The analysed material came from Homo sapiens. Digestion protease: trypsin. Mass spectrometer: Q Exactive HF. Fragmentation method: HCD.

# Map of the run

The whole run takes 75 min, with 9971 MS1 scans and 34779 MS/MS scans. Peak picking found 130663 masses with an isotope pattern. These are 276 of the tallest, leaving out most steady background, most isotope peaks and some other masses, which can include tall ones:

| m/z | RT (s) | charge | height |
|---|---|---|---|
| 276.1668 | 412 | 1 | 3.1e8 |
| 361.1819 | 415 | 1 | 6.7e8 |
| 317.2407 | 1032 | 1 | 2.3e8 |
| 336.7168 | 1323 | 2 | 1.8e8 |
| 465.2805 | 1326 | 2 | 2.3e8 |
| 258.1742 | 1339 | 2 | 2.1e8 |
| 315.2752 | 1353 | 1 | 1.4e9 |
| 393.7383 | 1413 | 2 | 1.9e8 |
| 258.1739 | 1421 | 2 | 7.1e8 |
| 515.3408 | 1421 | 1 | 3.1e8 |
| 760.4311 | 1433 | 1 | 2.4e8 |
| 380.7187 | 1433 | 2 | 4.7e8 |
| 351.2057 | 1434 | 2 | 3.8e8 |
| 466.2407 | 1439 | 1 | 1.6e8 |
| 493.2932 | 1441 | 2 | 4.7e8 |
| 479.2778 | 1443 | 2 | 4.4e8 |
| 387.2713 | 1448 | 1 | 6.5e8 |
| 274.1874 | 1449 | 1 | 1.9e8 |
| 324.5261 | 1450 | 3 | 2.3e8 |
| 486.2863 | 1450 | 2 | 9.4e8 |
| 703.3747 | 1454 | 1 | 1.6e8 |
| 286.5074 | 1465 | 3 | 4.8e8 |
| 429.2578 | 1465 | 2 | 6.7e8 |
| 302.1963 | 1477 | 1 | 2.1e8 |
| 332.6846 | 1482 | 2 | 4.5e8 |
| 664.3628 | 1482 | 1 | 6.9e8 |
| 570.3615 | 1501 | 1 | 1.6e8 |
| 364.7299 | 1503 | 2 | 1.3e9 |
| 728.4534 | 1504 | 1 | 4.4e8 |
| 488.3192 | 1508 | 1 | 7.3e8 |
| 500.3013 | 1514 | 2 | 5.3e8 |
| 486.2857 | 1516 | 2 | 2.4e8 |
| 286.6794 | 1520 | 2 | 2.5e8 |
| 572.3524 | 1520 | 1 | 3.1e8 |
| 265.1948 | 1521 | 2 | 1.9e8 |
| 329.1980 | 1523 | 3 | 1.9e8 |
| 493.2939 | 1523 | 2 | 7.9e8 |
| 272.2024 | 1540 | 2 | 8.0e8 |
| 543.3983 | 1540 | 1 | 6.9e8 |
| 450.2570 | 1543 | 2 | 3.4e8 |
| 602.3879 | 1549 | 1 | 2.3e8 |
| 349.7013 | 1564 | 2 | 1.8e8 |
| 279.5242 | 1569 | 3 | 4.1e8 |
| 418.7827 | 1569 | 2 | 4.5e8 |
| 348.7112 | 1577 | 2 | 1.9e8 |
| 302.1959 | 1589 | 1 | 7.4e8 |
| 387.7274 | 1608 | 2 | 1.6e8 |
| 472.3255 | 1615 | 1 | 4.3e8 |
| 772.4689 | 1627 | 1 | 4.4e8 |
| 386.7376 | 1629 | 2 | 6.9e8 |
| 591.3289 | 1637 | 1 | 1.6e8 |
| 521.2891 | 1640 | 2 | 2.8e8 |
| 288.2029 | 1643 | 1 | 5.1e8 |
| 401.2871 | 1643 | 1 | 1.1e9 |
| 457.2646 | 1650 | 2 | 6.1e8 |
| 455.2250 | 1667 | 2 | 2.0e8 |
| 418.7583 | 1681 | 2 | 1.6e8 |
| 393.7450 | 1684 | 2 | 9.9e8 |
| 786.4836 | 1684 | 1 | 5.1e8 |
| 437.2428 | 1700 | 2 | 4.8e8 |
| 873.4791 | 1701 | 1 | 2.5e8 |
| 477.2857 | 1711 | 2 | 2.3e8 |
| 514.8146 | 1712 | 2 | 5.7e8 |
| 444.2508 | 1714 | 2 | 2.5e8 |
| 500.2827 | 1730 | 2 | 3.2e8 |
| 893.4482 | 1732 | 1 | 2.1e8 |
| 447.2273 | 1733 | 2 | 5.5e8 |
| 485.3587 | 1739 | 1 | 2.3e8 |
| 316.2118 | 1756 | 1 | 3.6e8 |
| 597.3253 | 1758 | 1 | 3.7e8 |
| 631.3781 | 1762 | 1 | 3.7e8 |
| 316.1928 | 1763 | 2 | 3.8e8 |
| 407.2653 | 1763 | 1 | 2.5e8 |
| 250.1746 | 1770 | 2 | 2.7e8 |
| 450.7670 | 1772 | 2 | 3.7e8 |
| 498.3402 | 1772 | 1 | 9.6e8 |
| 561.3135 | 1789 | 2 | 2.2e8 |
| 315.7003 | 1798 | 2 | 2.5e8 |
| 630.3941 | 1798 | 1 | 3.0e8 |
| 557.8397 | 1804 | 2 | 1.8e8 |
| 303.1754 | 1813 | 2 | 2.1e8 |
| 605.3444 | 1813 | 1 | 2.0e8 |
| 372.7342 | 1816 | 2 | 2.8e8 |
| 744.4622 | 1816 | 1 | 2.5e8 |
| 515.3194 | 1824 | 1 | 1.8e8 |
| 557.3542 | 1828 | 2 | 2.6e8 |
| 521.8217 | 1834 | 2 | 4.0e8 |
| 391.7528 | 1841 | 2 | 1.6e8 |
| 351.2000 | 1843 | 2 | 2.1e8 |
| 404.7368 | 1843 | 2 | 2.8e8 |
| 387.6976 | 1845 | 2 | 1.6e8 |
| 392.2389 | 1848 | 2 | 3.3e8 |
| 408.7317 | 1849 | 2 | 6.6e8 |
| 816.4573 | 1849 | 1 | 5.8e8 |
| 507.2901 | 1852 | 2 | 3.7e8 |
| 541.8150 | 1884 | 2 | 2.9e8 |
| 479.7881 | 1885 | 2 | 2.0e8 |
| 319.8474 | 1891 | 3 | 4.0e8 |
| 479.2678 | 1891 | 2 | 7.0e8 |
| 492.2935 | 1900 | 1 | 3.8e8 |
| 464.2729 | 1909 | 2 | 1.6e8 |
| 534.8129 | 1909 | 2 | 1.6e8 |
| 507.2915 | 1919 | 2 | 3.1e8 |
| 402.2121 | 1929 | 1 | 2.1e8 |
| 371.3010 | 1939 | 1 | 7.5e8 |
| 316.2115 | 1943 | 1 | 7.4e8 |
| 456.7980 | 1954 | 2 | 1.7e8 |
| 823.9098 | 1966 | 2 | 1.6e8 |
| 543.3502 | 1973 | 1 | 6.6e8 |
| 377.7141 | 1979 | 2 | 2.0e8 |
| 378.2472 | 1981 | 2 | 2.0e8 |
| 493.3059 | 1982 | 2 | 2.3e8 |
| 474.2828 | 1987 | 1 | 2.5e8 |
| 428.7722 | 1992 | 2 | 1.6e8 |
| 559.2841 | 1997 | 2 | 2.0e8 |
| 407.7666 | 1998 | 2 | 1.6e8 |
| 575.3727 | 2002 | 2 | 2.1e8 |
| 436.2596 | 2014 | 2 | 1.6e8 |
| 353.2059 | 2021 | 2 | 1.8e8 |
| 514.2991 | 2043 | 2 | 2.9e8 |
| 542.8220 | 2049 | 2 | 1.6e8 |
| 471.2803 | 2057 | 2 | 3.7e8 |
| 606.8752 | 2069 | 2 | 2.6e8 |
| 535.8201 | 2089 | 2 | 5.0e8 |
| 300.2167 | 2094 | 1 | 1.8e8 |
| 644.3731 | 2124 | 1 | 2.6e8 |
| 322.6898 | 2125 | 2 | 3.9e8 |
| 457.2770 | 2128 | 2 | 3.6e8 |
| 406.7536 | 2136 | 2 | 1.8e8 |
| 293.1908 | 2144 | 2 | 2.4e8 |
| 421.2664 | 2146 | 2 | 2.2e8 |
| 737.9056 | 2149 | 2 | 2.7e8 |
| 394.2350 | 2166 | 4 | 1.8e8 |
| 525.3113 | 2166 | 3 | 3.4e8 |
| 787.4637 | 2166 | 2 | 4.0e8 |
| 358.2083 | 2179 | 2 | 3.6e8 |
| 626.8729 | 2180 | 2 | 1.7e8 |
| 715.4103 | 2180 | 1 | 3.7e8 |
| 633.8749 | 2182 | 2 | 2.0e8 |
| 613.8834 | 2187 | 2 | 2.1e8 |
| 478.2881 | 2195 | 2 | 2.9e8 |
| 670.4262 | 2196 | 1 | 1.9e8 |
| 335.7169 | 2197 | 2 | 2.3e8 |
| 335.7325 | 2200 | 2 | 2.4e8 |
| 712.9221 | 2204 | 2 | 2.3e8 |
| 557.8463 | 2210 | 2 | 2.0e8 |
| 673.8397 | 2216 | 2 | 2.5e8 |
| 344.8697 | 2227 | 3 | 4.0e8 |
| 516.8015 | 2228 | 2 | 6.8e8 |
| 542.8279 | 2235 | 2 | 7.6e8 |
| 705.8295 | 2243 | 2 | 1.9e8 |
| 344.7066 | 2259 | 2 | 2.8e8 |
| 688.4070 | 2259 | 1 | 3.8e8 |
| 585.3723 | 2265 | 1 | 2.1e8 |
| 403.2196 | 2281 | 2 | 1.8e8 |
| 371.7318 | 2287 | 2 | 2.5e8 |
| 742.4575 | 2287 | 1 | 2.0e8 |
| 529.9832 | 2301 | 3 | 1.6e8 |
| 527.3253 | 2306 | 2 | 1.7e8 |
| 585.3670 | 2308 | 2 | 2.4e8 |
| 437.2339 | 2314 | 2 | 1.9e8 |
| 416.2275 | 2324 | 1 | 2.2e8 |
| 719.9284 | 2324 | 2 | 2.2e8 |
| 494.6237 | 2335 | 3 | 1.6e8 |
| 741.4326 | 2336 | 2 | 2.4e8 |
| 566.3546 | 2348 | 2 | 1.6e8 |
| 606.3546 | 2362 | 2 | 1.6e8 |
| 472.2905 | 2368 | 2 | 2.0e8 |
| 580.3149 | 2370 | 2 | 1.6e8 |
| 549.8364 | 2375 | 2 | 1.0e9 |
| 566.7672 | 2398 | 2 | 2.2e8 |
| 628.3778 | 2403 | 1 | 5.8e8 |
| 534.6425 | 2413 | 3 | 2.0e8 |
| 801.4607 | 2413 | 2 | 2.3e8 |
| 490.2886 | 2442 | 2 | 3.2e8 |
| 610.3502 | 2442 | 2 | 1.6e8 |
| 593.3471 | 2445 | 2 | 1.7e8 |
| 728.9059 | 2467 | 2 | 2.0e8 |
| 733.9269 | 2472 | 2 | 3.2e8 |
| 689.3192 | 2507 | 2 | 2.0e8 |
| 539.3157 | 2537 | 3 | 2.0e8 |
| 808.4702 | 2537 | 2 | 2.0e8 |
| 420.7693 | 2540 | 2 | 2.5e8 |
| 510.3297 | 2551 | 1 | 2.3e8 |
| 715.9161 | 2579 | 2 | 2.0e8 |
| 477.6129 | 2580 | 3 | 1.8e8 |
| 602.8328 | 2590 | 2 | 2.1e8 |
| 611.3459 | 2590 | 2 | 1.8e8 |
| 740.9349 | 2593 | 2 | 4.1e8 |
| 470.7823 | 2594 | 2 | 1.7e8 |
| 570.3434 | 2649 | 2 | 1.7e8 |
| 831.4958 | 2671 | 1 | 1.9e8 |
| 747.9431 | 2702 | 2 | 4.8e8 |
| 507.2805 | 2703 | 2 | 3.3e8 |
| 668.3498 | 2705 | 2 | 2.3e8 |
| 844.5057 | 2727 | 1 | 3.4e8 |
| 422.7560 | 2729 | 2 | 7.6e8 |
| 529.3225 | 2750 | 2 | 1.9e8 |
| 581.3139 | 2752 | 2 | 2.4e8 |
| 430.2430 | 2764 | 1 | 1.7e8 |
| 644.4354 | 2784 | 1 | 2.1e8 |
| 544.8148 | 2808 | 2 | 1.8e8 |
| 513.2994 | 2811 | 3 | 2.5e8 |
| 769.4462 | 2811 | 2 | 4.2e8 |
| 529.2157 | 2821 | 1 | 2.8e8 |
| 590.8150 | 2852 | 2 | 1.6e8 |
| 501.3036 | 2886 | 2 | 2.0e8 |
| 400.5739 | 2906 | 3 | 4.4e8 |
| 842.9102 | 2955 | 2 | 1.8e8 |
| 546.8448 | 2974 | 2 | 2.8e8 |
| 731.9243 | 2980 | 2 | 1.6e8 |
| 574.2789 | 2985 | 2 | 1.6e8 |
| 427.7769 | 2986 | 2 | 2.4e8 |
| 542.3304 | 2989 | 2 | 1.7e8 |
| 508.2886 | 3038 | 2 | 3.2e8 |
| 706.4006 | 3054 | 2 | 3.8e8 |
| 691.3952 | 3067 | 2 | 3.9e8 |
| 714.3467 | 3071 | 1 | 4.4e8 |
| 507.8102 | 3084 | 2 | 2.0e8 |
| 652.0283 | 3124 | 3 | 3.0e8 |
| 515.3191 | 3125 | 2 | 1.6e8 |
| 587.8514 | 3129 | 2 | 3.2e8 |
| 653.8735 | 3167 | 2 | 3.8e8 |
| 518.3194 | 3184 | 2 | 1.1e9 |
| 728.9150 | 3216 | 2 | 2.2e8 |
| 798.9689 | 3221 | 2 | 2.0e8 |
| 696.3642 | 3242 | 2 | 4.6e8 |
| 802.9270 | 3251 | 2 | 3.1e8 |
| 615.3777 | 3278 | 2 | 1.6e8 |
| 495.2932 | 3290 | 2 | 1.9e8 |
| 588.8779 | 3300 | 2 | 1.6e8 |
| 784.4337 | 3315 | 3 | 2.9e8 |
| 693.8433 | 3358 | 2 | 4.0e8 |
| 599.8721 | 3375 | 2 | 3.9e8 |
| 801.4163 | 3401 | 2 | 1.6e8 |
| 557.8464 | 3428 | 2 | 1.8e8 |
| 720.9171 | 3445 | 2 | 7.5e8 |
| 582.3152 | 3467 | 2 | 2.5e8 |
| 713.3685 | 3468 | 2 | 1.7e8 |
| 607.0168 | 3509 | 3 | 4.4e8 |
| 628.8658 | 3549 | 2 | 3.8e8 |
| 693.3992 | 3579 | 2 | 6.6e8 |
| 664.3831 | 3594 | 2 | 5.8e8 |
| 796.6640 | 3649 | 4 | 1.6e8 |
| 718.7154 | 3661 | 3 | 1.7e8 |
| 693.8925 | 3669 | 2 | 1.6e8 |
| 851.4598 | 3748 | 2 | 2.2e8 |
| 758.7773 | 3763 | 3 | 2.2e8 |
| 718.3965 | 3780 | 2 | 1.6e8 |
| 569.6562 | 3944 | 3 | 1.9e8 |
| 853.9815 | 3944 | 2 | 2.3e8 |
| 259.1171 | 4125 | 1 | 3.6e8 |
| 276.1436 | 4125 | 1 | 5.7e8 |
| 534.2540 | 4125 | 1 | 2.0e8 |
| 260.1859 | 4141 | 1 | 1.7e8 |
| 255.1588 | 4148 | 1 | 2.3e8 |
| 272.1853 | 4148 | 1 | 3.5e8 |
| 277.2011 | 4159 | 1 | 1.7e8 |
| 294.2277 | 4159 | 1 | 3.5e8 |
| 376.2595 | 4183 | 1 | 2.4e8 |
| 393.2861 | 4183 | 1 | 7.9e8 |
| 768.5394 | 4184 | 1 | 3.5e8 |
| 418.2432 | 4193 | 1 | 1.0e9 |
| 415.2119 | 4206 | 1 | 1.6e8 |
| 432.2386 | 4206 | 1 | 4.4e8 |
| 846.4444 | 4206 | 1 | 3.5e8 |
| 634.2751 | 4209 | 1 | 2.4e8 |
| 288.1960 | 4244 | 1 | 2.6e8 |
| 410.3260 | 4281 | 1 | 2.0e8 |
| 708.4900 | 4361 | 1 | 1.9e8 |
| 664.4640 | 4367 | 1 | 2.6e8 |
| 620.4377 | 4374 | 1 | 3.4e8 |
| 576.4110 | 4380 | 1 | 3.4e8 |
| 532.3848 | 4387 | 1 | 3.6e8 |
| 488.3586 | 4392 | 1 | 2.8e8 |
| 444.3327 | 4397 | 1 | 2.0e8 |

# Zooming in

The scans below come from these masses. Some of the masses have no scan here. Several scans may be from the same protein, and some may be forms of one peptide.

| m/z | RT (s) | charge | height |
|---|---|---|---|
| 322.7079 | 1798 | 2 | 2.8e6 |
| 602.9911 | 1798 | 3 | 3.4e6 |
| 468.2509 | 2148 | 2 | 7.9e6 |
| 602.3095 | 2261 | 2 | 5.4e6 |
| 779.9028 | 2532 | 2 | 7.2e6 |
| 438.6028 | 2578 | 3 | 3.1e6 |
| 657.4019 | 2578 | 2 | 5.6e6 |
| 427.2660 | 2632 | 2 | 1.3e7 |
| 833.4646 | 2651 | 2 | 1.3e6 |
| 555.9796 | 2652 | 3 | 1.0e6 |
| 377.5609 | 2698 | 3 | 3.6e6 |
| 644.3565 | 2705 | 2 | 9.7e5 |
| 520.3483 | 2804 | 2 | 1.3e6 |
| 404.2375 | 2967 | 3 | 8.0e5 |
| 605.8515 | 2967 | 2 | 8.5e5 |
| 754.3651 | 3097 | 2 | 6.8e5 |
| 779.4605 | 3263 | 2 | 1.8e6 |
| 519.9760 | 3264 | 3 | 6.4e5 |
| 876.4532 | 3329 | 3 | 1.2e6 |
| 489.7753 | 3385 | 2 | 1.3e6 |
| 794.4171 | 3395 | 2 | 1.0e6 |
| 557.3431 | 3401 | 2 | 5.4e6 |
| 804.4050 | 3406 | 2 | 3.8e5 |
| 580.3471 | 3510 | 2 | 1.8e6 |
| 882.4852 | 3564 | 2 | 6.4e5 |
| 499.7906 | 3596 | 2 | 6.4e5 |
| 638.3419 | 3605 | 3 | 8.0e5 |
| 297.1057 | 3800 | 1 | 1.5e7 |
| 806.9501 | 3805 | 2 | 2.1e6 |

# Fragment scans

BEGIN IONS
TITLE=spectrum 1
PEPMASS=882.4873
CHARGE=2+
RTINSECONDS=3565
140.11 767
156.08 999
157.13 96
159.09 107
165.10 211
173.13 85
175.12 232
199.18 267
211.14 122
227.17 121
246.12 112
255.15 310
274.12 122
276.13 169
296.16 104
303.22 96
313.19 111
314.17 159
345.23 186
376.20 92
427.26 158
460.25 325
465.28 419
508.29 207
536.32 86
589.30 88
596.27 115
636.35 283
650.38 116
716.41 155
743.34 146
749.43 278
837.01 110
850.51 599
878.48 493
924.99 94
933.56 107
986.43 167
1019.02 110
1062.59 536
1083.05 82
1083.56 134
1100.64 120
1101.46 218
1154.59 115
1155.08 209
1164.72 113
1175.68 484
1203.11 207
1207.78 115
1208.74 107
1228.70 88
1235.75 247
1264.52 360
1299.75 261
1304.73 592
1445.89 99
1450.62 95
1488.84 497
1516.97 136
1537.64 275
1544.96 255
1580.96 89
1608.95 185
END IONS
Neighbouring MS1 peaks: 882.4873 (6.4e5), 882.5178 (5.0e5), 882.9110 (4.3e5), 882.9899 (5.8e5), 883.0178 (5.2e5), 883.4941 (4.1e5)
What it could be:
  FQK[Propionyl]ELK[Propionyl]EIQYGIR 0.90
Source protein: Branched-chain-amino-acid aminotransferase, mitochondrial (BCAT2, O15382)
Annotation:
y1: 175.12
b2: 276.13
y3: 345.23
int. K[Propionyl]EL: 427.26
b3: 460.25
y4: 508.29
b4: 589.30
y5: 636.35
y6: 749.43
y7: 878.48
y8: 1062.59
y9: 1175.68
y10: 1304.73
y11: 1488.84

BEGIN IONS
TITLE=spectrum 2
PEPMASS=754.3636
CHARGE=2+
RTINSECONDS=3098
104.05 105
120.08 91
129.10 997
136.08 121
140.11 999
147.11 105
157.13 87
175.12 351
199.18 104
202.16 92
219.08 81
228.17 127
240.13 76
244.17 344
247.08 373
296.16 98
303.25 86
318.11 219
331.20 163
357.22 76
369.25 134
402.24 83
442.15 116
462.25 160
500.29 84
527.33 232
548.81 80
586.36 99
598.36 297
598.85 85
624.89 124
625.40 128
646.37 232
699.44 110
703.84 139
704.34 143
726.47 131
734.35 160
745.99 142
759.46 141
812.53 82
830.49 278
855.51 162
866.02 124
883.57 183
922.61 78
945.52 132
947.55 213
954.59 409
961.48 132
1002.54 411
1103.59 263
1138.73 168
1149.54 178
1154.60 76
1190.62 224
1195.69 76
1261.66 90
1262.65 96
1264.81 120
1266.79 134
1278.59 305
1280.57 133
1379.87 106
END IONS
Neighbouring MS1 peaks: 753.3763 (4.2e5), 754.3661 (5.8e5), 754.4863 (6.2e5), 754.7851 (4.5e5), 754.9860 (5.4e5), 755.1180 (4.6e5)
What it could be:
  MDASTGDAIK[Propionyl]TWR 0.90
Source protein: Fermitin family homolog 2 (FERMT2, Q96AC1)
Annotation:
M immonium: 104.05
y1: 175.12
a2: 219.08
b2: 247.08
b3: 318.11
int. AIK[Propionyl]: 369.25
y3: 462.25
y4: 646.37
y5: 759.46
y6: 830.49
y7: 945.52
y8: 1002.54
y9: 1103.59
y10: 1190.62
y11: 1261.66

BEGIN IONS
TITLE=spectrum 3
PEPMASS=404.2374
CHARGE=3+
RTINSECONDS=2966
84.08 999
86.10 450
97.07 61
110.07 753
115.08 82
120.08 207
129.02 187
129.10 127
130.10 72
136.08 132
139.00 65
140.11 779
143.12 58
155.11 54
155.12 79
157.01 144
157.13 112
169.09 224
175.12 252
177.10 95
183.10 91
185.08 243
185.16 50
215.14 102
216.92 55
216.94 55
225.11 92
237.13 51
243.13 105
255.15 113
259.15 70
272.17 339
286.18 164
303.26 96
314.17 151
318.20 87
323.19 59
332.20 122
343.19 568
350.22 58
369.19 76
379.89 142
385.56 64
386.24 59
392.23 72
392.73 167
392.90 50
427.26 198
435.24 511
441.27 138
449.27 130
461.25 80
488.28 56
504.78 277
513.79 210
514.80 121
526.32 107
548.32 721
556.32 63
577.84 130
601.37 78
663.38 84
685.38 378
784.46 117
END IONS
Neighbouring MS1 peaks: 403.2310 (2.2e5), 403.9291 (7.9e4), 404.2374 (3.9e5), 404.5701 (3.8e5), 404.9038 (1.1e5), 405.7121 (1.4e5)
What it could be:
  K[Propionyl]ELVHLYPR 0.85
Source protein: Serine--tRNA ligase, mitochondrial (SARS2, Q9NP81)
Annotation:
L/I immonium: 86.10
H immonium: 110.07
Y immonium: 136.08
a1: 157.13
y1: 175.12
int. EL-CO: 215.14
int. VH: 237.13
int. EL: 243.13
y2-NH3: 255.15
y2: 272.17
a2: 286.18
b2: 314.17
b5-H2O^2: 323.19
b5^2: 332.20
y5^2: 343.19
int. LVH: 350.22
y6^2: 392.73
b3: 427.26
y3: 435.24
y7^2: 449.27
y8-H2O^2: 504.78
y8^2: 513.79
b4: 526.32
y4: 548.32
b5: 663.38
y5: 685.38

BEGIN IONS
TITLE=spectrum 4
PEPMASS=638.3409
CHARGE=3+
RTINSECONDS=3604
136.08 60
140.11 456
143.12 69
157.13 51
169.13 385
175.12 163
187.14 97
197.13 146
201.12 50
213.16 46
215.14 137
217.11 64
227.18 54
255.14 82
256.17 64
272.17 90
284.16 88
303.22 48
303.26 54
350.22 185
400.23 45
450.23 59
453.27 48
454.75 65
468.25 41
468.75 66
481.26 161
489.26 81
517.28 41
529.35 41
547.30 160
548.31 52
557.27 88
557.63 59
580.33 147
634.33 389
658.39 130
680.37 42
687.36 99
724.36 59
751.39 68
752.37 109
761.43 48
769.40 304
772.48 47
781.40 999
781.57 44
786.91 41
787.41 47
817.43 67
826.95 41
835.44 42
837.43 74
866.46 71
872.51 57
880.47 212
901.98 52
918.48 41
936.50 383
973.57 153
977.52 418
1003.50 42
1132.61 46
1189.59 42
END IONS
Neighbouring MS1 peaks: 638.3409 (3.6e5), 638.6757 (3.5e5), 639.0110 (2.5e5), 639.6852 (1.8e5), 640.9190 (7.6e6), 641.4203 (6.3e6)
What it could be:
  VLHMVGDK[Propionyl]PVFSFQPR 0.90
Source protein: Serine--tRNA ligase, mitochondrial (SARS2, Q9NP81)
Annotation:
int. PV-CO: 169.13
y1: 175.12
int. PV: 197.13
b2: 213.16
y2-NH3: 255.14
y2: 272.17
b3: 350.22
y3: 400.23
a4: 453.27
b8^2: 468.75
b4: 481.26
y8^2: 489.26
b9^2: 517.28
y4: 547.30
b5: 580.33
y5: 634.33
b7: 752.37
y6: 781.40
y7: 880.47
b8-H2O: 918.48
b8: 936.50
y8: 977.52
b10: 1132.61

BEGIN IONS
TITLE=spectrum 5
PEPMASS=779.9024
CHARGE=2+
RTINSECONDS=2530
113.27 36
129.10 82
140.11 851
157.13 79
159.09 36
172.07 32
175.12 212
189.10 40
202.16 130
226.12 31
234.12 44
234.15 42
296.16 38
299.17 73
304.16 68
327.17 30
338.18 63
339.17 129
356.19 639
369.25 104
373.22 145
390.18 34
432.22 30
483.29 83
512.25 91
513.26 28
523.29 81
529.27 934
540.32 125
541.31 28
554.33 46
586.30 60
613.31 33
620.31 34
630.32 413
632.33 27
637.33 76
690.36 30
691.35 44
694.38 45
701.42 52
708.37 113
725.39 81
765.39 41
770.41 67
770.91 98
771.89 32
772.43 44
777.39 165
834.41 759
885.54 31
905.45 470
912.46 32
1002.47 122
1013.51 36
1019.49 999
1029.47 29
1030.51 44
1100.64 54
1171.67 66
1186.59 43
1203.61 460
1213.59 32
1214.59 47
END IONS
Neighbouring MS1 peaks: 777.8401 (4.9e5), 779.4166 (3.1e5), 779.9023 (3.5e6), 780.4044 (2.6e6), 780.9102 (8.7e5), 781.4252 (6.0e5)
What it could be:
  GNK[Propionyl]K[Propionyl]NAGFTPQER 0.90
Source protein: DNA repair nuclease/redox regulator APEX1 (APEX1, P27695)
Annotation:
b2: 172.07
y1: 175.12
int. PQ: 226.12
int. NK[Propionyl]: 299.17
y2: 304.16
int. TPQ: 327.17
b3-H2O: 338.18
b3-NH3: 339.17
b3: 356.19
int. K[Propionyl]K[Propionyl]: 369.25
int. NAGF: 390.18
y3: 432.22
int. NK[Propionyl]K[Propionyl]: 483.29
y4-NH3: 512.25
b4-NH3: 523.29
y4: 529.27
b4: 540.32
int. K[Propionyl]K[Propionyl]NA: 554.33
y5: 630.32
b5-NH3: 637.33
y11^2: 694.38
b6-NH3: 708.37
b6: 725.39
b7-NH3: 765.39
parent-H2O^2: 770.91
y6: 777.39
y7: 834.41
y8: 905.45
b8-NH3: 912.46
y9-NH3: 1002.47
b9-NH3: 1013.51
y9: 1019.49
y10-NH3: 1186.59
y10: 1203.61

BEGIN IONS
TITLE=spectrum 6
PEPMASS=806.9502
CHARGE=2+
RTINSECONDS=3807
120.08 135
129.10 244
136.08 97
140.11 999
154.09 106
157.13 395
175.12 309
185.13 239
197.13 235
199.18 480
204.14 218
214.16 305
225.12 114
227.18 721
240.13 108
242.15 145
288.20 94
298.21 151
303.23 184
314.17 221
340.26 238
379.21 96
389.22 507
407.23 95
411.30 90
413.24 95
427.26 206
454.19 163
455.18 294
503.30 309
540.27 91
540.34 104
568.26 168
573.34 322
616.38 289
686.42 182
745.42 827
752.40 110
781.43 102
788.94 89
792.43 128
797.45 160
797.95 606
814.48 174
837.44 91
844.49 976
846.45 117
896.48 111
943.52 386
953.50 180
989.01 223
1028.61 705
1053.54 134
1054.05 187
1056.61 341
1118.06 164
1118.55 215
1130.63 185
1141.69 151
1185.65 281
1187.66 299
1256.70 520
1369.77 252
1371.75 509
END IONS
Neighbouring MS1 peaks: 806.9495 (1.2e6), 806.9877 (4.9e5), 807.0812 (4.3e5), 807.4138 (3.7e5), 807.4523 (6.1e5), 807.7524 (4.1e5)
What it could be:
  QLDDLK[Propionyl]VELSQLR 0.90
Source protein: Large ribosomal subunit protein uL29 (RPL35, P42766)
Annotation:
y1: 175.12
a2: 214.16
b2-NH3: 225.12
b2: 242.15
y2: 288.20
int. DLK[Propionyl]: 413.24
b4-H2O: 454.19
b4-NH3: 455.18
y4: 503.30
b5-NH3: 568.26
y5: 616.38
y6: 745.42
parent-H2O^2: 797.95
y7: 844.49
y8: 1028.61
y9: 1141.69
y11: 1371.75

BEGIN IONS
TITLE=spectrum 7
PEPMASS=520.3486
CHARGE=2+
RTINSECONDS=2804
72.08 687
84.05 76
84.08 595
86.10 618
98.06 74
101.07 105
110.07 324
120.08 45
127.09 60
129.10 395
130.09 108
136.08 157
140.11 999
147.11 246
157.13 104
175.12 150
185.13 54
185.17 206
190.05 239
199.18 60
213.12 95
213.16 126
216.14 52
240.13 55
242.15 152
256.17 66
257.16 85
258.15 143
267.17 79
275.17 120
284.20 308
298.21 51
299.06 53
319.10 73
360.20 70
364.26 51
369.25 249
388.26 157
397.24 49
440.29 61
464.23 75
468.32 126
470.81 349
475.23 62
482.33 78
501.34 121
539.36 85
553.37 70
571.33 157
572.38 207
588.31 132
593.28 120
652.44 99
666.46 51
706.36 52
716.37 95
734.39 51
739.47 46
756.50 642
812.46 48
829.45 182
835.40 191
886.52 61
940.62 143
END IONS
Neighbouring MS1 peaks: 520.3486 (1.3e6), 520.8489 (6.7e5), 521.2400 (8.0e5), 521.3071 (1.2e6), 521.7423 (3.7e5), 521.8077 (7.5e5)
What it could be:
  VK[Propionyl]K[Propionyl]ALLQK 0.90
Source protein: Charged multivesicular body protein 1a (CHMP1A, Q9HD42)
Annotation:
V immonium: 72.08
Q-NH3 immonium: 84.05
K-NH3 immonium: 84.08
L/I immonium: 86.10
Q immonium: 101.07
y1-H2O: 129.10
y1-NH3: 130.09
y1: 147.11
int. AL-CO: 157.13
int. AL: 185.13
int. LQ: 242.15
int. K[Propionyl]A: 256.17
y2-H2O: 257.16
y2-NH3: 258.15
b2-NH3: 267.17
y2: 275.17
b2: 284.20
int. ALL: 298.21
int. K[Propionyl]K[Propionyl]: 369.25
y3: 388.26
int. K[Propionyl]K[Propionyl]A: 440.29
y7^2: 470.81
int. K[Propionyl]ALL: 482.33
y4: 501.34
b4: 539.36
int. K[Propionyl]K[Propionyl]AL: 553.37
y5: 572.38
b5: 652.44
y6-NH3: 739.47
y6: 756.50
y7: 940.62

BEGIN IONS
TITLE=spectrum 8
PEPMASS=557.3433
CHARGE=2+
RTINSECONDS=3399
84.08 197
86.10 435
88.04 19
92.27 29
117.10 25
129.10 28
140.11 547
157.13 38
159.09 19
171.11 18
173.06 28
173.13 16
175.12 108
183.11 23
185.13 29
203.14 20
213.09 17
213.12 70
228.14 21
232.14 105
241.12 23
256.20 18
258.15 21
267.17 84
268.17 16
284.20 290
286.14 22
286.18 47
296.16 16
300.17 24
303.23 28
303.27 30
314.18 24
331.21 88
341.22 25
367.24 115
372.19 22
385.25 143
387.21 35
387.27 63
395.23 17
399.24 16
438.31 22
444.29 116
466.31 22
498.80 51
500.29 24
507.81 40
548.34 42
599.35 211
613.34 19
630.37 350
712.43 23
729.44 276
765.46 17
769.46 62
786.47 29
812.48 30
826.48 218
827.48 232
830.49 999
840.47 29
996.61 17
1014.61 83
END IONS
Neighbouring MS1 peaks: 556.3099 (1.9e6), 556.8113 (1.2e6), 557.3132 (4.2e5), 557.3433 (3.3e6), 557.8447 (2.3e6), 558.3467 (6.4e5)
What it could be:
  VK[Propionyl]TVWLVGR 0.90
Source protein: NADPH:adrenodoxin oxidoreductase, mitochondrial (FDXR, P22570)
Annotation:
L/I immonium: 86.10
W immonium: 159.09
y1: 175.12
y2: 232.14
a2: 256.20
b2-NH3: 267.17
int. K[Propionyl]T-H2O: 268.17
b2: 284.20
int. K[Propionyl]T: 286.18
y3-NH3: 314.18
y3: 331.21
b3-H2O: 367.24
b3: 385.25
int. TVW: 387.21
int. VWL: 399.24
y4: 444.29
b4-H2O: 466.31
y8-H2O^2: 498.80
int. TVWL: 500.29
y8^2: 507.81
parent-H2O^2: 548.34
y5-NH3: 613.34
y5: 630.37
y6: 729.44
b6-H2O: 765.46
y7-H2O: 812.48
y7: 830.49
y8-H2O: 996.61
y8: 1014.61

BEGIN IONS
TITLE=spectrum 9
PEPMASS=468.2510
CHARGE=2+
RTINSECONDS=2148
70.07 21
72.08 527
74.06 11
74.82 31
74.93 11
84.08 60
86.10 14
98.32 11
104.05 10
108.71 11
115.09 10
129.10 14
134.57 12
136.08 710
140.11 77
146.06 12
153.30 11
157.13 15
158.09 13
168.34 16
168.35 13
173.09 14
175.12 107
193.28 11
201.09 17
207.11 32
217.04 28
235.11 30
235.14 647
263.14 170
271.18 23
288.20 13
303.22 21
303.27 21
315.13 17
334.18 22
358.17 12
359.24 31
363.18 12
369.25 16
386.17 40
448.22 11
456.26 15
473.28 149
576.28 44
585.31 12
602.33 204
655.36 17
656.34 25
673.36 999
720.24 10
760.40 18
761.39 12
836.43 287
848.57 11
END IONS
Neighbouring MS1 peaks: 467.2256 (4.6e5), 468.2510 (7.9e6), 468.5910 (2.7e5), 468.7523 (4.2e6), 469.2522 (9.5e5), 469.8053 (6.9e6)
What it could be:
  VYAENAIR 0.99
Source protein: Charged multivesicular body protein 1a (CHMP1A, Q9HD42)
Annotation:
V immonium: 72.08
L/I immonium: 86.10
Y immonium: 136.08
y1-NH3: 158.09
int. AE-CO: 173.09
y1: 175.12
int. AE: 201.09
int. YA-CO: 207.11
int. YA: 235.11
a2: 235.14
b2: 263.14
y2-NH3: 271.18
y2: 288.20
int. AEN: 315.13
b3: 334.18
y3: 359.24
int. AENA: 386.17
y4-NH3: 456.26
y4: 473.28
y5: 602.33
y6-H2O: 655.36
y6-NH3: 656.34
y6: 673.36
b7: 761.39
y7: 836.43

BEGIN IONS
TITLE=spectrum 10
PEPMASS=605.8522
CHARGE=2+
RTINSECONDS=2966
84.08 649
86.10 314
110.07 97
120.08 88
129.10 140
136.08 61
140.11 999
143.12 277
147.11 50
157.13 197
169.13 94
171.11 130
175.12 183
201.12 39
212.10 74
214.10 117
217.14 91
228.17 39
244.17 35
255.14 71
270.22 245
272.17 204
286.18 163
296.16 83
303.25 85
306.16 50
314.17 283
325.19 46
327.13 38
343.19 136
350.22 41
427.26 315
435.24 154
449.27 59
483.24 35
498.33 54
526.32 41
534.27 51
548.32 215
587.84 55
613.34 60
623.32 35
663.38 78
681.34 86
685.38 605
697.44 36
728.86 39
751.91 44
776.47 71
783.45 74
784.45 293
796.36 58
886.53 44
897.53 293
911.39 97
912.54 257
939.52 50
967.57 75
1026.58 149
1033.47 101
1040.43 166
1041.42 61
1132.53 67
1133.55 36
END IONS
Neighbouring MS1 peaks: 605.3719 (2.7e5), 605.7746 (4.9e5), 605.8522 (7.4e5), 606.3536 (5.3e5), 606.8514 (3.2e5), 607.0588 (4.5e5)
Same neutral mass as scan 3, in a different charge state and at about the same time. The peaks in common include that scan's b5, y1, y2, y3, y4, y5, y5^2 and y7^2.
What it could be:
  K[Propionyl]ELVHLYPR 0.80
  [Propionyl]-KELVHLYPR 0.10
Source protein: Serine--tRNA ligase, mitochondrial (SARS2, Q9NP81)
Annotation, taking the likeliest candidate:
L/I immonium: 86.10
H immonium: 110.07
Y immonium: 136.08
a1: 157.13
y1: 175.12
y2-NH3: 255.14
y2: 272.17
a2: 286.18
b2-H2O: 296.16
b2: 314.17
y5^2: 343.19
int. LVH: 350.22
b3: 427.26
y3: 435.24
y7^2: 449.27
a4: 498.33
b4: 526.32
y4: 548.32
b5: 663.38
y5: 685.38
b6: 776.47
y6: 784.45
y7: 897.53
b7: 939.52
y8: 1026.58

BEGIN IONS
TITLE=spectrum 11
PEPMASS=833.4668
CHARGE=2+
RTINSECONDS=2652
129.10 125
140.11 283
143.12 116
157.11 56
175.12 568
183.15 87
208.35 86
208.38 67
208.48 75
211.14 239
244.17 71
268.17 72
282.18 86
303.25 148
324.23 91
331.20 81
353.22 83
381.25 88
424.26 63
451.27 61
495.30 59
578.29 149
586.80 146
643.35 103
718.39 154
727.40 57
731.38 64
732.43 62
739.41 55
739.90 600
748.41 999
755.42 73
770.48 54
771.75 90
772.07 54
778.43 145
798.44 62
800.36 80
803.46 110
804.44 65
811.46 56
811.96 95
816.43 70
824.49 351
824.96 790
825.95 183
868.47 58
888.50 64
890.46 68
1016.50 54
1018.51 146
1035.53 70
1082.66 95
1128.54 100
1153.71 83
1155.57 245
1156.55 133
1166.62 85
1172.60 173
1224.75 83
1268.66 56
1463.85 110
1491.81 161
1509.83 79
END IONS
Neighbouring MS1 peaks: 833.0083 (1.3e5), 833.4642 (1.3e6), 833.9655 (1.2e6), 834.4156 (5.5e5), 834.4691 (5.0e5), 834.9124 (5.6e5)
What it could be:
  AVPLIHQEGNRLYR 0.99
Source protein: AH receptor-interacting protein (AIP, O00170)
Annotation:
a2: 143.12
y1-H2O: 157.11
y1: 175.12
int. PL-CO: 183.15
int. PL: 211.14
b3: 268.17
int. PLI: 324.23
b4: 381.25
y3: 451.27
y9-NH3^2: 578.29
y9^2: 586.80
y10^2: 643.35
int. PLIHQE: 718.39
y12-NH3^2: 739.90
y12^2: 748.41
y6: 778.43
b8: 888.50
y7-NH3: 890.46
y8-NH3: 1018.51
y8: 1035.53
y9-NH3: 1155.57
y9: 1172.60
y10-NH3: 1268.66
b13: 1491.81

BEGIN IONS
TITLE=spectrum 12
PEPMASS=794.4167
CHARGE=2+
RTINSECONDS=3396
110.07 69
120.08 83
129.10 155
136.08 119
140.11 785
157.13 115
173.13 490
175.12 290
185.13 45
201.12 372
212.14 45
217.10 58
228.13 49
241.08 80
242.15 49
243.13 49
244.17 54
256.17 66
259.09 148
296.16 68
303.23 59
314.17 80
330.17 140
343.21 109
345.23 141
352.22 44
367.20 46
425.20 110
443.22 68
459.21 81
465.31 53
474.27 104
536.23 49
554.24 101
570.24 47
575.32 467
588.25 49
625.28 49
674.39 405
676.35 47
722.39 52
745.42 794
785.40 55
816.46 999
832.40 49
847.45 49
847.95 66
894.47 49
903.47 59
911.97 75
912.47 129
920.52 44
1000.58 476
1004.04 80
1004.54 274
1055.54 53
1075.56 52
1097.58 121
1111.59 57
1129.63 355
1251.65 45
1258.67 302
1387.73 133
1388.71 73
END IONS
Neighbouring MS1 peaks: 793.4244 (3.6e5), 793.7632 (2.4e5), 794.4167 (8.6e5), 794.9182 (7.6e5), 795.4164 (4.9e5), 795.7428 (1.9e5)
What it could be:
  SLEEEK[Propionyl]AAVTEAVR 0.90
Source protein: Serine--tRNA ligase, mitochondrial (SARS2, Q9NP81)
Annotation:
a2: 173.13
y1: 175.12
b2: 201.12
int. EE-H2O: 241.08
int. AAV: 242.15
int. LE: 243.13
int. K[Propionyl]A: 256.17
int. EE: 259.09
int. EK[Propionyl]-H2O: 296.16
int. EK[Propionyl]: 314.17
b3: 330.17
y3: 345.23
int. EEK[Propionyl]-H2O: 425.20
int. EEK[Propionyl]: 443.22
b4: 459.21
y4: 474.27
b5-H2O: 570.24
y5: 575.32
b5: 588.25
y6: 674.39
y7: 745.42
parent-H2O^2: 785.40
y8: 816.46
y9: 1000.58
y10: 1129.63
y11: 1258.67

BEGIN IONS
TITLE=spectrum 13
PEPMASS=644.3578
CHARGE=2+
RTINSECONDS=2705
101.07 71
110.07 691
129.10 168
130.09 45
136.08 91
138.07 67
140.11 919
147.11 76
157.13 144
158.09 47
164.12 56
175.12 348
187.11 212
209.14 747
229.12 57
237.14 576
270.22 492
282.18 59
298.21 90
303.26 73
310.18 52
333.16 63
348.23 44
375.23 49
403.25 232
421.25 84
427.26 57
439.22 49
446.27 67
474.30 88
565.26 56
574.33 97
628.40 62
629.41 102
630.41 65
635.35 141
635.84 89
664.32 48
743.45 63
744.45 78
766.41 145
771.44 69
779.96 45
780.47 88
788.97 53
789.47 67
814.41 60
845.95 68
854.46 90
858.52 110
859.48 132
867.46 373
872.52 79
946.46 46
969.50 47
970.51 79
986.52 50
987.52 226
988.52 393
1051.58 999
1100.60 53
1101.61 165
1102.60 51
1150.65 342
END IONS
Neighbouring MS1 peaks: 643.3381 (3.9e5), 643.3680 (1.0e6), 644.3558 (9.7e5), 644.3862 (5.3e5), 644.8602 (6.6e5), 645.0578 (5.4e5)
What it could be:
  HVK[Propionyl]TYEVSLR 0.90
Source protein: DNA damage-binding protein 1 (DDB1, Q16531)
Annotation:
H immonium: 110.07
Y immonium: 136.08
y1-NH3: 158.09
y1: 175.12
int. VS: 187.11
a2: 209.14
int. EV: 229.12
b2: 237.14
y3: 375.23
b3-H2O: 403.25
b3: 421.25
y4: 474.30
parent-H2O^2: 635.35
parent-NH3^2: 635.84
y6: 766.41
b6: 814.41
y7: 867.46
y8: 1051.58
y9: 1150.65

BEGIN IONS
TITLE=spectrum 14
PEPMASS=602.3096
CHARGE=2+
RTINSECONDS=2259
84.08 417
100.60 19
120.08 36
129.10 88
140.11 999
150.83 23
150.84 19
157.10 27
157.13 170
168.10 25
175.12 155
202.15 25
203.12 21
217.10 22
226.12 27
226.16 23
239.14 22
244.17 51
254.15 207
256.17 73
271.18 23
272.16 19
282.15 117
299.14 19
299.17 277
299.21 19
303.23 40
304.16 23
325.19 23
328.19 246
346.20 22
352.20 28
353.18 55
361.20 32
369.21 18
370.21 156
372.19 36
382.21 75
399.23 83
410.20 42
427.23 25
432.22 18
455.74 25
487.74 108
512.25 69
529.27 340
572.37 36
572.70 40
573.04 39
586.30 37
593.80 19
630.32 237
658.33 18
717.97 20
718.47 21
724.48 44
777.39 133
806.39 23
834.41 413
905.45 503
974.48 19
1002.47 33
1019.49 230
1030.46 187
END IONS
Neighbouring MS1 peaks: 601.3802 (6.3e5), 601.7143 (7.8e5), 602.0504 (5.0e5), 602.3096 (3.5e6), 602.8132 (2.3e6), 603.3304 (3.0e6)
Against scan 5, the neutral mass is about 355.19 Da lighter. The peaks in common include scan 5's y2, y3, y4, y5, y6, y7, y8 and y9. Moved by the same mass: that scan's b6 to 370.21 (b3 here).
What it could be:
  K[Propionyl]NAGFTPQER 0.75
  [Propionyl]-KNAGFTPQER 0.15
Source protein: DNA repair nuclease/redox regulator APEX1 (APEX1, P27695)
Annotation, taking the likeliest candidate:
F immonium: 120.08
a1: 157.13
y1: 175.12
int. PQ: 226.12
a2: 271.18
b2-NH3: 282.15
b2: 299.17
y2: 304.16
b3-H2O: 352.20
b3-NH3: 353.18
b3: 370.21
a4: 399.23
b4-NH3: 410.20
b4: 427.23
y3: 432.22
y4-NH3: 512.25
y4: 529.27
parent-NH3^2: 593.80
y5: 630.32
b6-NH3: 658.33
y6: 777.39
y7: 834.41
y8: 905.45
y9-NH3: 1002.47
y9: 1019.49

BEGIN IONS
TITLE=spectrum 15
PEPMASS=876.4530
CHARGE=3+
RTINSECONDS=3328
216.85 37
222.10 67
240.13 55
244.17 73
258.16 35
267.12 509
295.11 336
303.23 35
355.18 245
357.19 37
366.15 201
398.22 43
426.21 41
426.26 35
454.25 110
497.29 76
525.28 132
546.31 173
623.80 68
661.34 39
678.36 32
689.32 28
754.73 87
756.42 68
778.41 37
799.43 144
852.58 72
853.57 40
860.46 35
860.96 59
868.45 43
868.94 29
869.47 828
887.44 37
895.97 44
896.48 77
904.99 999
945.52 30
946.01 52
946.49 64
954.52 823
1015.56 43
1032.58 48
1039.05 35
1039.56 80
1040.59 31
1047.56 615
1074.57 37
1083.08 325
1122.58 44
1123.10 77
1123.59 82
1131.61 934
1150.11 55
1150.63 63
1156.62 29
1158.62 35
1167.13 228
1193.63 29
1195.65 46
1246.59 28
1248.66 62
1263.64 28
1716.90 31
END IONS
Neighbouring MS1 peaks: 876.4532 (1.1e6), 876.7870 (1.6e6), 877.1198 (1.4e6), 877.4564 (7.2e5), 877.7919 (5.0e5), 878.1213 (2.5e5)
What it could be:
  MYAPAWVAPEALQKK[Propionyl]PEDTNRR 0.45
  MYAPAWVAPEALQK[Propionyl]KPEDTNRR 0.45
Source protein: Scaffold protein ILK (ILK, Q13418)
Annotation, taking the likeliest candidate:
int. APA: 240.13
a2: 267.12
b2: 295.11
int. PAW: 355.18
b3: 366.15
int. PAWV: 454.25
int. PAWVA: 525.28
y4: 546.31
y5: 661.34
y19^3: 754.73
y12^2: 756.42
y14-H2O^2: 860.46
y14-NH3^2: 860.96
y14^2: 869.47
y7: 887.44
y15-H2O^2: 895.97
y15-NH3^2: 896.48
y15^2: 904.99
y16-H2O^2: 945.52
y16-NH3^2: 946.01
y16^2: 954.52
y17-NH3^2: 1039.05
y17^2: 1047.56
y18-NH3^2: 1074.57
y18^2: 1083.08
y19-H2O^2: 1122.58
y19-NH3^2: 1123.10
y19^2: 1131.61
y20-NH3^2: 1158.62
y20^2: 1167.13
y21^2: 1248.66

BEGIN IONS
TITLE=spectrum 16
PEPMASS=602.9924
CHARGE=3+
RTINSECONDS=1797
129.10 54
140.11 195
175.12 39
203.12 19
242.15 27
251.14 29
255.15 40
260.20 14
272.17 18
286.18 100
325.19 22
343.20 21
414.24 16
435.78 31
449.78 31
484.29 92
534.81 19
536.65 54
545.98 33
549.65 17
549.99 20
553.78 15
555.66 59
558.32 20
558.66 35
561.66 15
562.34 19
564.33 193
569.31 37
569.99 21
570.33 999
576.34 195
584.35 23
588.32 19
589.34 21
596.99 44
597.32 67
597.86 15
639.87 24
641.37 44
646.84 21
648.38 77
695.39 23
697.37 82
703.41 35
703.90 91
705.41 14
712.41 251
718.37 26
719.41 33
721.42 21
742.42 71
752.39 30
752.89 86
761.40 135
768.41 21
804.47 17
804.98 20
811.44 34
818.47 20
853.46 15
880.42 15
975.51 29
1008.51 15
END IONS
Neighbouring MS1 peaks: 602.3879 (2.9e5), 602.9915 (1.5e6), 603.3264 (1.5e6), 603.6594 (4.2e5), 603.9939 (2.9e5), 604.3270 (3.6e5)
What it could be: unknown

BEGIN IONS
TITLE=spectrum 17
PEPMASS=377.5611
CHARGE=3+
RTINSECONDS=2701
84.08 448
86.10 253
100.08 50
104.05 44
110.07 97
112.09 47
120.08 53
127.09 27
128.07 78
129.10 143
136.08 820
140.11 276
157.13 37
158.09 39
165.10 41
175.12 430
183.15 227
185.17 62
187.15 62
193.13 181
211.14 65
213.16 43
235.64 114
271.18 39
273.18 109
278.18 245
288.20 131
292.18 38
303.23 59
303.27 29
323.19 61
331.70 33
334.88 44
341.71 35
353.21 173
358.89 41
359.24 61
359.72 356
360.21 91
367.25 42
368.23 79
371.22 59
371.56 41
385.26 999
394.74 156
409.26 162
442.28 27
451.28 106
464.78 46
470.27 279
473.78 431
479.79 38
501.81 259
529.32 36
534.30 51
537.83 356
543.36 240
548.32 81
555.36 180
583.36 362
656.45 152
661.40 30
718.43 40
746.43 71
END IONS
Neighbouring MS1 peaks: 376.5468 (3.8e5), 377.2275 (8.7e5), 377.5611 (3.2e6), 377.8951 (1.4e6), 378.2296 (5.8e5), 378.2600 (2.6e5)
What it could be:
  K[Propionyl]ERLYPLR 0.75
  [Propionyl]-KERLYPLR 0.15
Source protein: Large ribosomal subunit protein uL29 (RPL35, P42766)
Annotation, taking the likeliest candidate:
L/I immonium: 86.10
R-NH3 immonium: 112.09
Y immonium: 136.08
a1: 157.13
y1-NH3: 158.09
y1: 175.12
int. PL-CO: 183.15
y3^2: 193.13
int. PL: 211.14
b3^2: 235.64
y2-NH3: 271.18
y2: 288.20
b4^2: 292.18
y3-H2O: 367.25
y3-NH3: 368.23
parent-H2O^3: 371.56
y3: 385.26
y6^2: 409.26
a3: 442.28
y7-H2O^2: 464.78
b3: 470.27
y7^2: 473.78
y4: 548.32
a4: 555.36
b4: 583.36
y5: 661.40
a5: 718.43
b5: 746.43

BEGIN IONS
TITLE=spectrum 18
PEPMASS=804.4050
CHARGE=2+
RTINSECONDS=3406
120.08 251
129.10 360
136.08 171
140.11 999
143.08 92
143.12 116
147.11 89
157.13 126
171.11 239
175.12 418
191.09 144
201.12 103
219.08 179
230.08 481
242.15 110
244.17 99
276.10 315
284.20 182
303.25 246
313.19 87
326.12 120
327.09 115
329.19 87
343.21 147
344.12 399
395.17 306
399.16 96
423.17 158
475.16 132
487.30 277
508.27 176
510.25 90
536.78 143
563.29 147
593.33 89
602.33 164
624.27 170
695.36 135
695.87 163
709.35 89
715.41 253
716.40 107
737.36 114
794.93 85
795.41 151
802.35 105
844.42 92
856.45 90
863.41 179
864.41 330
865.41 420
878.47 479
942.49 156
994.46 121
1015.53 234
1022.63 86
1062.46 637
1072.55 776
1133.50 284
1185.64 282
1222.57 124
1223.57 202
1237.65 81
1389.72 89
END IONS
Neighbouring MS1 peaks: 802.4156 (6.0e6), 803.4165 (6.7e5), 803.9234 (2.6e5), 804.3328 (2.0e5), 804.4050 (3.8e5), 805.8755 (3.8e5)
What it could be:
  SMGFIGHYLDQK[Propionyl]R 0.85
Source protein: ATP-citrate synthase (ACLY, P53396)
Annotation:
F immonium: 120.08
Y immonium: 136.08
y1: 175.12
a2: 191.09
b2: 219.08
b3: 276.10
a4: 395.17
b4: 423.17
y3: 487.30
y7^2: 508.27
y8^2: 536.78
y4: 602.33
y11^2: 695.36
y11^2 13C: 695.87
y5: 715.41
parent-H2O^2: 795.41
y6: 878.47
y7: 1015.53
y8: 1072.55
y9: 1185.64
y11: 1389.72

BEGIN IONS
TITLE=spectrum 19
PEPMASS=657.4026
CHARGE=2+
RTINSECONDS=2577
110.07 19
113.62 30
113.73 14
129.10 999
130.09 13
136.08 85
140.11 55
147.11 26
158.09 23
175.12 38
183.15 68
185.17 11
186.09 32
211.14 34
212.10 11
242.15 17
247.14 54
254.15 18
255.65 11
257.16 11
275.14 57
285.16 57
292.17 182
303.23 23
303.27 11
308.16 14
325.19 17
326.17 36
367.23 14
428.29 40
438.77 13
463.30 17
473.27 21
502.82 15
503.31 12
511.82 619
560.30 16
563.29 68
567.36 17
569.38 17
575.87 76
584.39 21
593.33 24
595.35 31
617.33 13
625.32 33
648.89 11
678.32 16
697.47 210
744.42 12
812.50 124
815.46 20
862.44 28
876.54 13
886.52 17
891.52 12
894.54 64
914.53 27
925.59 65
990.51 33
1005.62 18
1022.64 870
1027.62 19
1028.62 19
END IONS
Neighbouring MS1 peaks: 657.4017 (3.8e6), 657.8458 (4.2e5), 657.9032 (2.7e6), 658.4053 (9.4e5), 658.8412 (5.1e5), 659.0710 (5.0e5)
What it could be:
  YKPLDLRPK[Propionyl]K 0.90
Source protein: Large ribosomal subunit protein uL29 (RPL35, P42766)
Annotation:
y1-H2O: 129.10
y1-NH3: 130.09
Y immonium: 136.08
y1: 147.11
int. PL-CO: 183.15
int. PL: 211.14
b2-NH3: 275.14
b2: 292.17
int. PLD: 326.17
y3: 428.29
y7^2: 463.30
y8-H2O^2: 502.82
y8-NH3^2: 503.31
y8^2: 511.82
y4-NH3: 567.36
y9^2: 575.87
y4: 584.39
int. PLDLR: 595.35
b5: 617.33
parent-NH3^2: 648.89
y5: 697.47
y6: 812.50
b7: 886.52
y7: 925.59
y8-NH3: 1005.62
y8: 1022.64

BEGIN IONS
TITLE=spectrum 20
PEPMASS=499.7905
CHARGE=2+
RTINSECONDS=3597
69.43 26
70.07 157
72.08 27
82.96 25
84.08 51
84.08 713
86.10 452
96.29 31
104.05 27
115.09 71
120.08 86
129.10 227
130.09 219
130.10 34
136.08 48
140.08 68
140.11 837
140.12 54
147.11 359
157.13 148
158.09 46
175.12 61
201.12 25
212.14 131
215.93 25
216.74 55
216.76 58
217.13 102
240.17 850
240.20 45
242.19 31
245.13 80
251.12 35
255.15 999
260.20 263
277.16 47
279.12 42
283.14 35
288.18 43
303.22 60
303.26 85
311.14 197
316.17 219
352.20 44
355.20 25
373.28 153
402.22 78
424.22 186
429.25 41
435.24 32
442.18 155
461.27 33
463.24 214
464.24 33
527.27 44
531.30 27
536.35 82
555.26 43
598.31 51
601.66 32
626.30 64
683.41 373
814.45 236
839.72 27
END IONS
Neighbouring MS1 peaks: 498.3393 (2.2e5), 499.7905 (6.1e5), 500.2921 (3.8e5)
What it could be:
  K[Propionyl]MFYLLK 0.90
Source protein: Golgi-resident adenosine 3',5'-bisphosphate 3'-phosphatase (BPNT2, Q9NX62)
Annotation:
K-NH3 immonium: 84.08
L/I immonium: 86.10
M immonium: 104.05
F immonium: 120.08
y1-H2O: 129.10
y1-NH3: 130.09
Y immonium: 136.08
y1: 147.11
a1: 157.13
y2-H2O: 242.19
y2: 260.20
a2: 288.18
b2: 316.17
y3: 373.28
int. FYL: 424.22
a3: 435.24
int. MFY: 442.18
b3: 463.24
y4: 536.35
int. MFYL: 555.26
a4: 598.31
b4: 626.30
y5: 683.41
y6: 814.45

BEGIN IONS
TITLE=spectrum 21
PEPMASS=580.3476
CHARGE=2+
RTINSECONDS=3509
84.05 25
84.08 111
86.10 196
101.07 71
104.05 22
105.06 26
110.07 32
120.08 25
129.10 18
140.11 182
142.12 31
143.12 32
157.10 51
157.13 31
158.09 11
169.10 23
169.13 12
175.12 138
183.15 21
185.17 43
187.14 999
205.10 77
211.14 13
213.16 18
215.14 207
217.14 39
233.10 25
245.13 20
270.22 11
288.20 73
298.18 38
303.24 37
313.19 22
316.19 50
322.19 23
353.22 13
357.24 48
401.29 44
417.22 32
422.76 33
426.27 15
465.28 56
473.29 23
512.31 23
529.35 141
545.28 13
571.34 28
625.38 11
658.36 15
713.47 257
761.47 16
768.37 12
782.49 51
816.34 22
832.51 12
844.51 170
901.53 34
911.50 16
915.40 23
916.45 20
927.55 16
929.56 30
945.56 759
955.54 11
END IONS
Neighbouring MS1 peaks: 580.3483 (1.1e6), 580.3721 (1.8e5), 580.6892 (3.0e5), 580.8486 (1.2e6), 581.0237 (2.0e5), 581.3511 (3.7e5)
What it could be:
  TITMK[Propionyl]QLLR 0.90
Source protein: Branched-chain-amino-acid aminotransferase, mitochondrial (BCAT2, O15382)
Annotation:
Q-NH3 immonium: 84.05
L/I immonium: 86.10
Q immonium: 101.07
M immonium: 104.05
y1-NH3: 158.09
y1: 175.12
a2: 187.14
int. TM-CO: 205.10
b2: 215.14
int. TM: 233.10
y2: 288.20
b3-H2O: 298.18
int. K[Propionyl]Q: 313.19
b3: 316.19
y5^2: 357.24
y3: 401.29
int. TMK[Propionyl]: 417.22
y6^2: 422.76
int. K[Propionyl]QL: 426.27
y7^2: 473.29
y4: 529.35
int. TMK[Propionyl]Q: 545.28
parent-H2O^2: 571.34
y5: 713.47
y6: 844.51
y7-H2O: 927.55
y7: 945.56

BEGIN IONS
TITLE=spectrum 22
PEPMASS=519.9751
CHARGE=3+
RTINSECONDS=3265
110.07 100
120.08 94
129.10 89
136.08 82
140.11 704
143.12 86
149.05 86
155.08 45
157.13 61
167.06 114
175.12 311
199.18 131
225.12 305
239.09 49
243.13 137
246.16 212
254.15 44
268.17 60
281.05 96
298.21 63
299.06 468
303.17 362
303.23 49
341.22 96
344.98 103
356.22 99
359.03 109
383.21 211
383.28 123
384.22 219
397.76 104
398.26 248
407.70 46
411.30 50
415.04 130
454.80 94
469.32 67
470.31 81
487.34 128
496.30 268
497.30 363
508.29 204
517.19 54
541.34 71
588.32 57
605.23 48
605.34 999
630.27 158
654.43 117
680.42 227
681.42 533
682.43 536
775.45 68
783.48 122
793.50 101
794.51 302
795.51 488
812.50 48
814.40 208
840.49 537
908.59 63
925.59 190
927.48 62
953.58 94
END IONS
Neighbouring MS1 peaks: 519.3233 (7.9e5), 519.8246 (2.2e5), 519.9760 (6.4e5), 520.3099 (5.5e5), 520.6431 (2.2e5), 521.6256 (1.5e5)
What it could be:
  RIISK[Propionyl]EGIPGLYR 0.90
Source protein: Mitochondrial adenyl nucleotide antiporter SLC25A24 (SLC25A24, Q6NUK1)
Annotation:
Y immonium: 136.08
y1: 175.12
int. GIP: 268.17
y5^2: 303.17
b3: 383.28
b4: 470.31
y4: 508.29
y5: 605.34
b5: 654.43
y7: 775.45
b6: 783.48
a7: 812.50
b7: 840.49
a8: 925.59
b8: 953.58

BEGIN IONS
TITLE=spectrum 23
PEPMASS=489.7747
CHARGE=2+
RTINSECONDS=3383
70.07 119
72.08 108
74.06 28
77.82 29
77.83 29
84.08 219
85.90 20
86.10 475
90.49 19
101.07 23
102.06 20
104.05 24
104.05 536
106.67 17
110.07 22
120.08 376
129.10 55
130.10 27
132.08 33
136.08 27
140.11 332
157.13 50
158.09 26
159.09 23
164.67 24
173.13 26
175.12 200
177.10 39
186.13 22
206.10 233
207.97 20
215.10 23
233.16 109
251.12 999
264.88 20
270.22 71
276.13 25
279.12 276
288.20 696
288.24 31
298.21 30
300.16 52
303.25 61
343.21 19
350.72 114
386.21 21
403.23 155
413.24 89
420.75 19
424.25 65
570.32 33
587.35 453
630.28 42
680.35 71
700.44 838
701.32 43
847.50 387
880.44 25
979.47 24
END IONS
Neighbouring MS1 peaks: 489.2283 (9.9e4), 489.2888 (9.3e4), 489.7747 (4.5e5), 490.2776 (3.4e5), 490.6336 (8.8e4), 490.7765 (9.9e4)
What it could be:
  MFLK[Propionyl]DLR 0.90
Source protein: Zinc finger CCCH-type antiviral protein 1-like (ZC3HAV1L, Q96H79)
Annotation:
L/I immonium: 86.10
M immonium: 104.05
F immonium: 120.08
y1-NH3: 158.09
y1: 175.12
a2: 251.12
int. LK[Propionyl]-CO: 270.22
b2: 279.12
y2: 288.20
int. LK[Propionyl]: 298.21
int. K[Propionyl]D: 300.16
y5^2: 350.72
y3-NH3: 386.21
y3: 403.23
int. LK[Propionyl]D: 413.24
y6^2: 424.25
y4-NH3: 570.32
y4: 587.35
y5: 700.44
y6: 847.50

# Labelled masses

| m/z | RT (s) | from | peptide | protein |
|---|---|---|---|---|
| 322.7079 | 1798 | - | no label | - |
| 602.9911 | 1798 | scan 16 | no label | - |
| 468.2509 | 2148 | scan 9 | VYAENAIR | CHMP1A |
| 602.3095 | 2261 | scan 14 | K[Propionyl]NAGFTPQER (site uncertain) | APEX1 |
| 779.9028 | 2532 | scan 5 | GNK[Propionyl]K[Propionyl]NAGFTPQER | APEX1 |
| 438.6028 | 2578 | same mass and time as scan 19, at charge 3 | YKPLDLRPK[Propionyl]K | RPL35 |
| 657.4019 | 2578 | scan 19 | YKPLDLRPK[Propionyl]K | RPL35 |
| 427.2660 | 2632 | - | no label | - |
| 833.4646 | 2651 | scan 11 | AVPLIHQEGNRLYR | AIP |
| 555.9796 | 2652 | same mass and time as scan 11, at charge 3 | AVPLIHQEGNRLYR | AIP |
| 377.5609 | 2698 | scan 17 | K[Propionyl]ERLYPLR (site uncertain) | RPL35 |
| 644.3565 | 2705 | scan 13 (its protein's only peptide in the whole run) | HVK[Propionyl]TYEVSLR | DDB1 (rests on one peptide) |
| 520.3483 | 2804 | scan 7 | VK[Propionyl]K[Propionyl]ALLQK | CHMP1A |
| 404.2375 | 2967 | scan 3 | K[Propionyl]ELVHLYPR | SARS2 |
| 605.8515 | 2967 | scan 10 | K[Propionyl]ELVHLYPR (site uncertain) | SARS2 |
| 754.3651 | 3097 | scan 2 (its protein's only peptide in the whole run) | MDASTGDAIK[Propionyl]TWR | FERMT2 (rests on one peptide) |
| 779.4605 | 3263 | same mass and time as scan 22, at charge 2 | RIISK[Propionyl]EGIPGLYR | SLC25A24 |
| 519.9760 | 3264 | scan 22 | RIISK[Propionyl]EGIPGLYR | SLC25A24 |
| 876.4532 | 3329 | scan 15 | MYAPAWVAPEALQKK[Propionyl]PEDTNRR (site uncertain) | ILK |
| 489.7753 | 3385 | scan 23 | MFLK[Propionyl]DLR | ZC3HAV1L |
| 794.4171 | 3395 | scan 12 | SLEEEK[Propionyl]AAVTEAVR | SARS2 |
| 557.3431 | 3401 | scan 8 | VK[Propionyl]TVWLVGR | FDXR |
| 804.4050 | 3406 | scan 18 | SMGFIGHYLDQK[Propionyl]R | ACLY |
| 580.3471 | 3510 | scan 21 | TITMK[Propionyl]QLLR | BCAT2 |
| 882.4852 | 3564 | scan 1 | FQK[Propionyl]ELK[Propionyl]EIQYGIR | BCAT2 |
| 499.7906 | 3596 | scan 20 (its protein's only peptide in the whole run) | K[Propionyl]MFYLLK | BPNT2 (rests on one peptide) |
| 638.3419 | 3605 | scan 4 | VLHMVGDK[Propionyl]PVFSFQPR | SARS2 |
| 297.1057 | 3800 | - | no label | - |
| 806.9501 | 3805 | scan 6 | QLDDLK[Propionyl]VELSQLR | RPL35 |

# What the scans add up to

- Scans 1 and 21: 2 peptides of Branched-chain-amino-acid aminotransferase, mitochondrial (BCAT2, O15382). These scans cover residues 317-325 and 372-384 of its 392 residues.
- Scans 3, 4, 10 and 12: 3 peptides of Serine--tRNA ligase, mitochondrial (SARS2, Q9NP81). These scans cover residues 105-118, 147-155 and 188-203 of its 518 residues.
- Scans 5 and 14: 2 peptides of DNA repair nuclease/redox regulator APEX1 (APEX1, P27695). These scans cover residues 225-237 of its 318 residues.
- Scans 6, 17 and 19: 3 peptides of Large ribosomal subunit protein uL29 (RPL35, P42766). These scans cover residues 20-32, 78-87 and 110-117 of its 123 residues.
- Scans 7 and 9: 2 peptides of Charged multivesicular body protein 1a (CHMP1A, Q9HD42). These scans cover residues 33-40 and 47-54 of its 196 residues.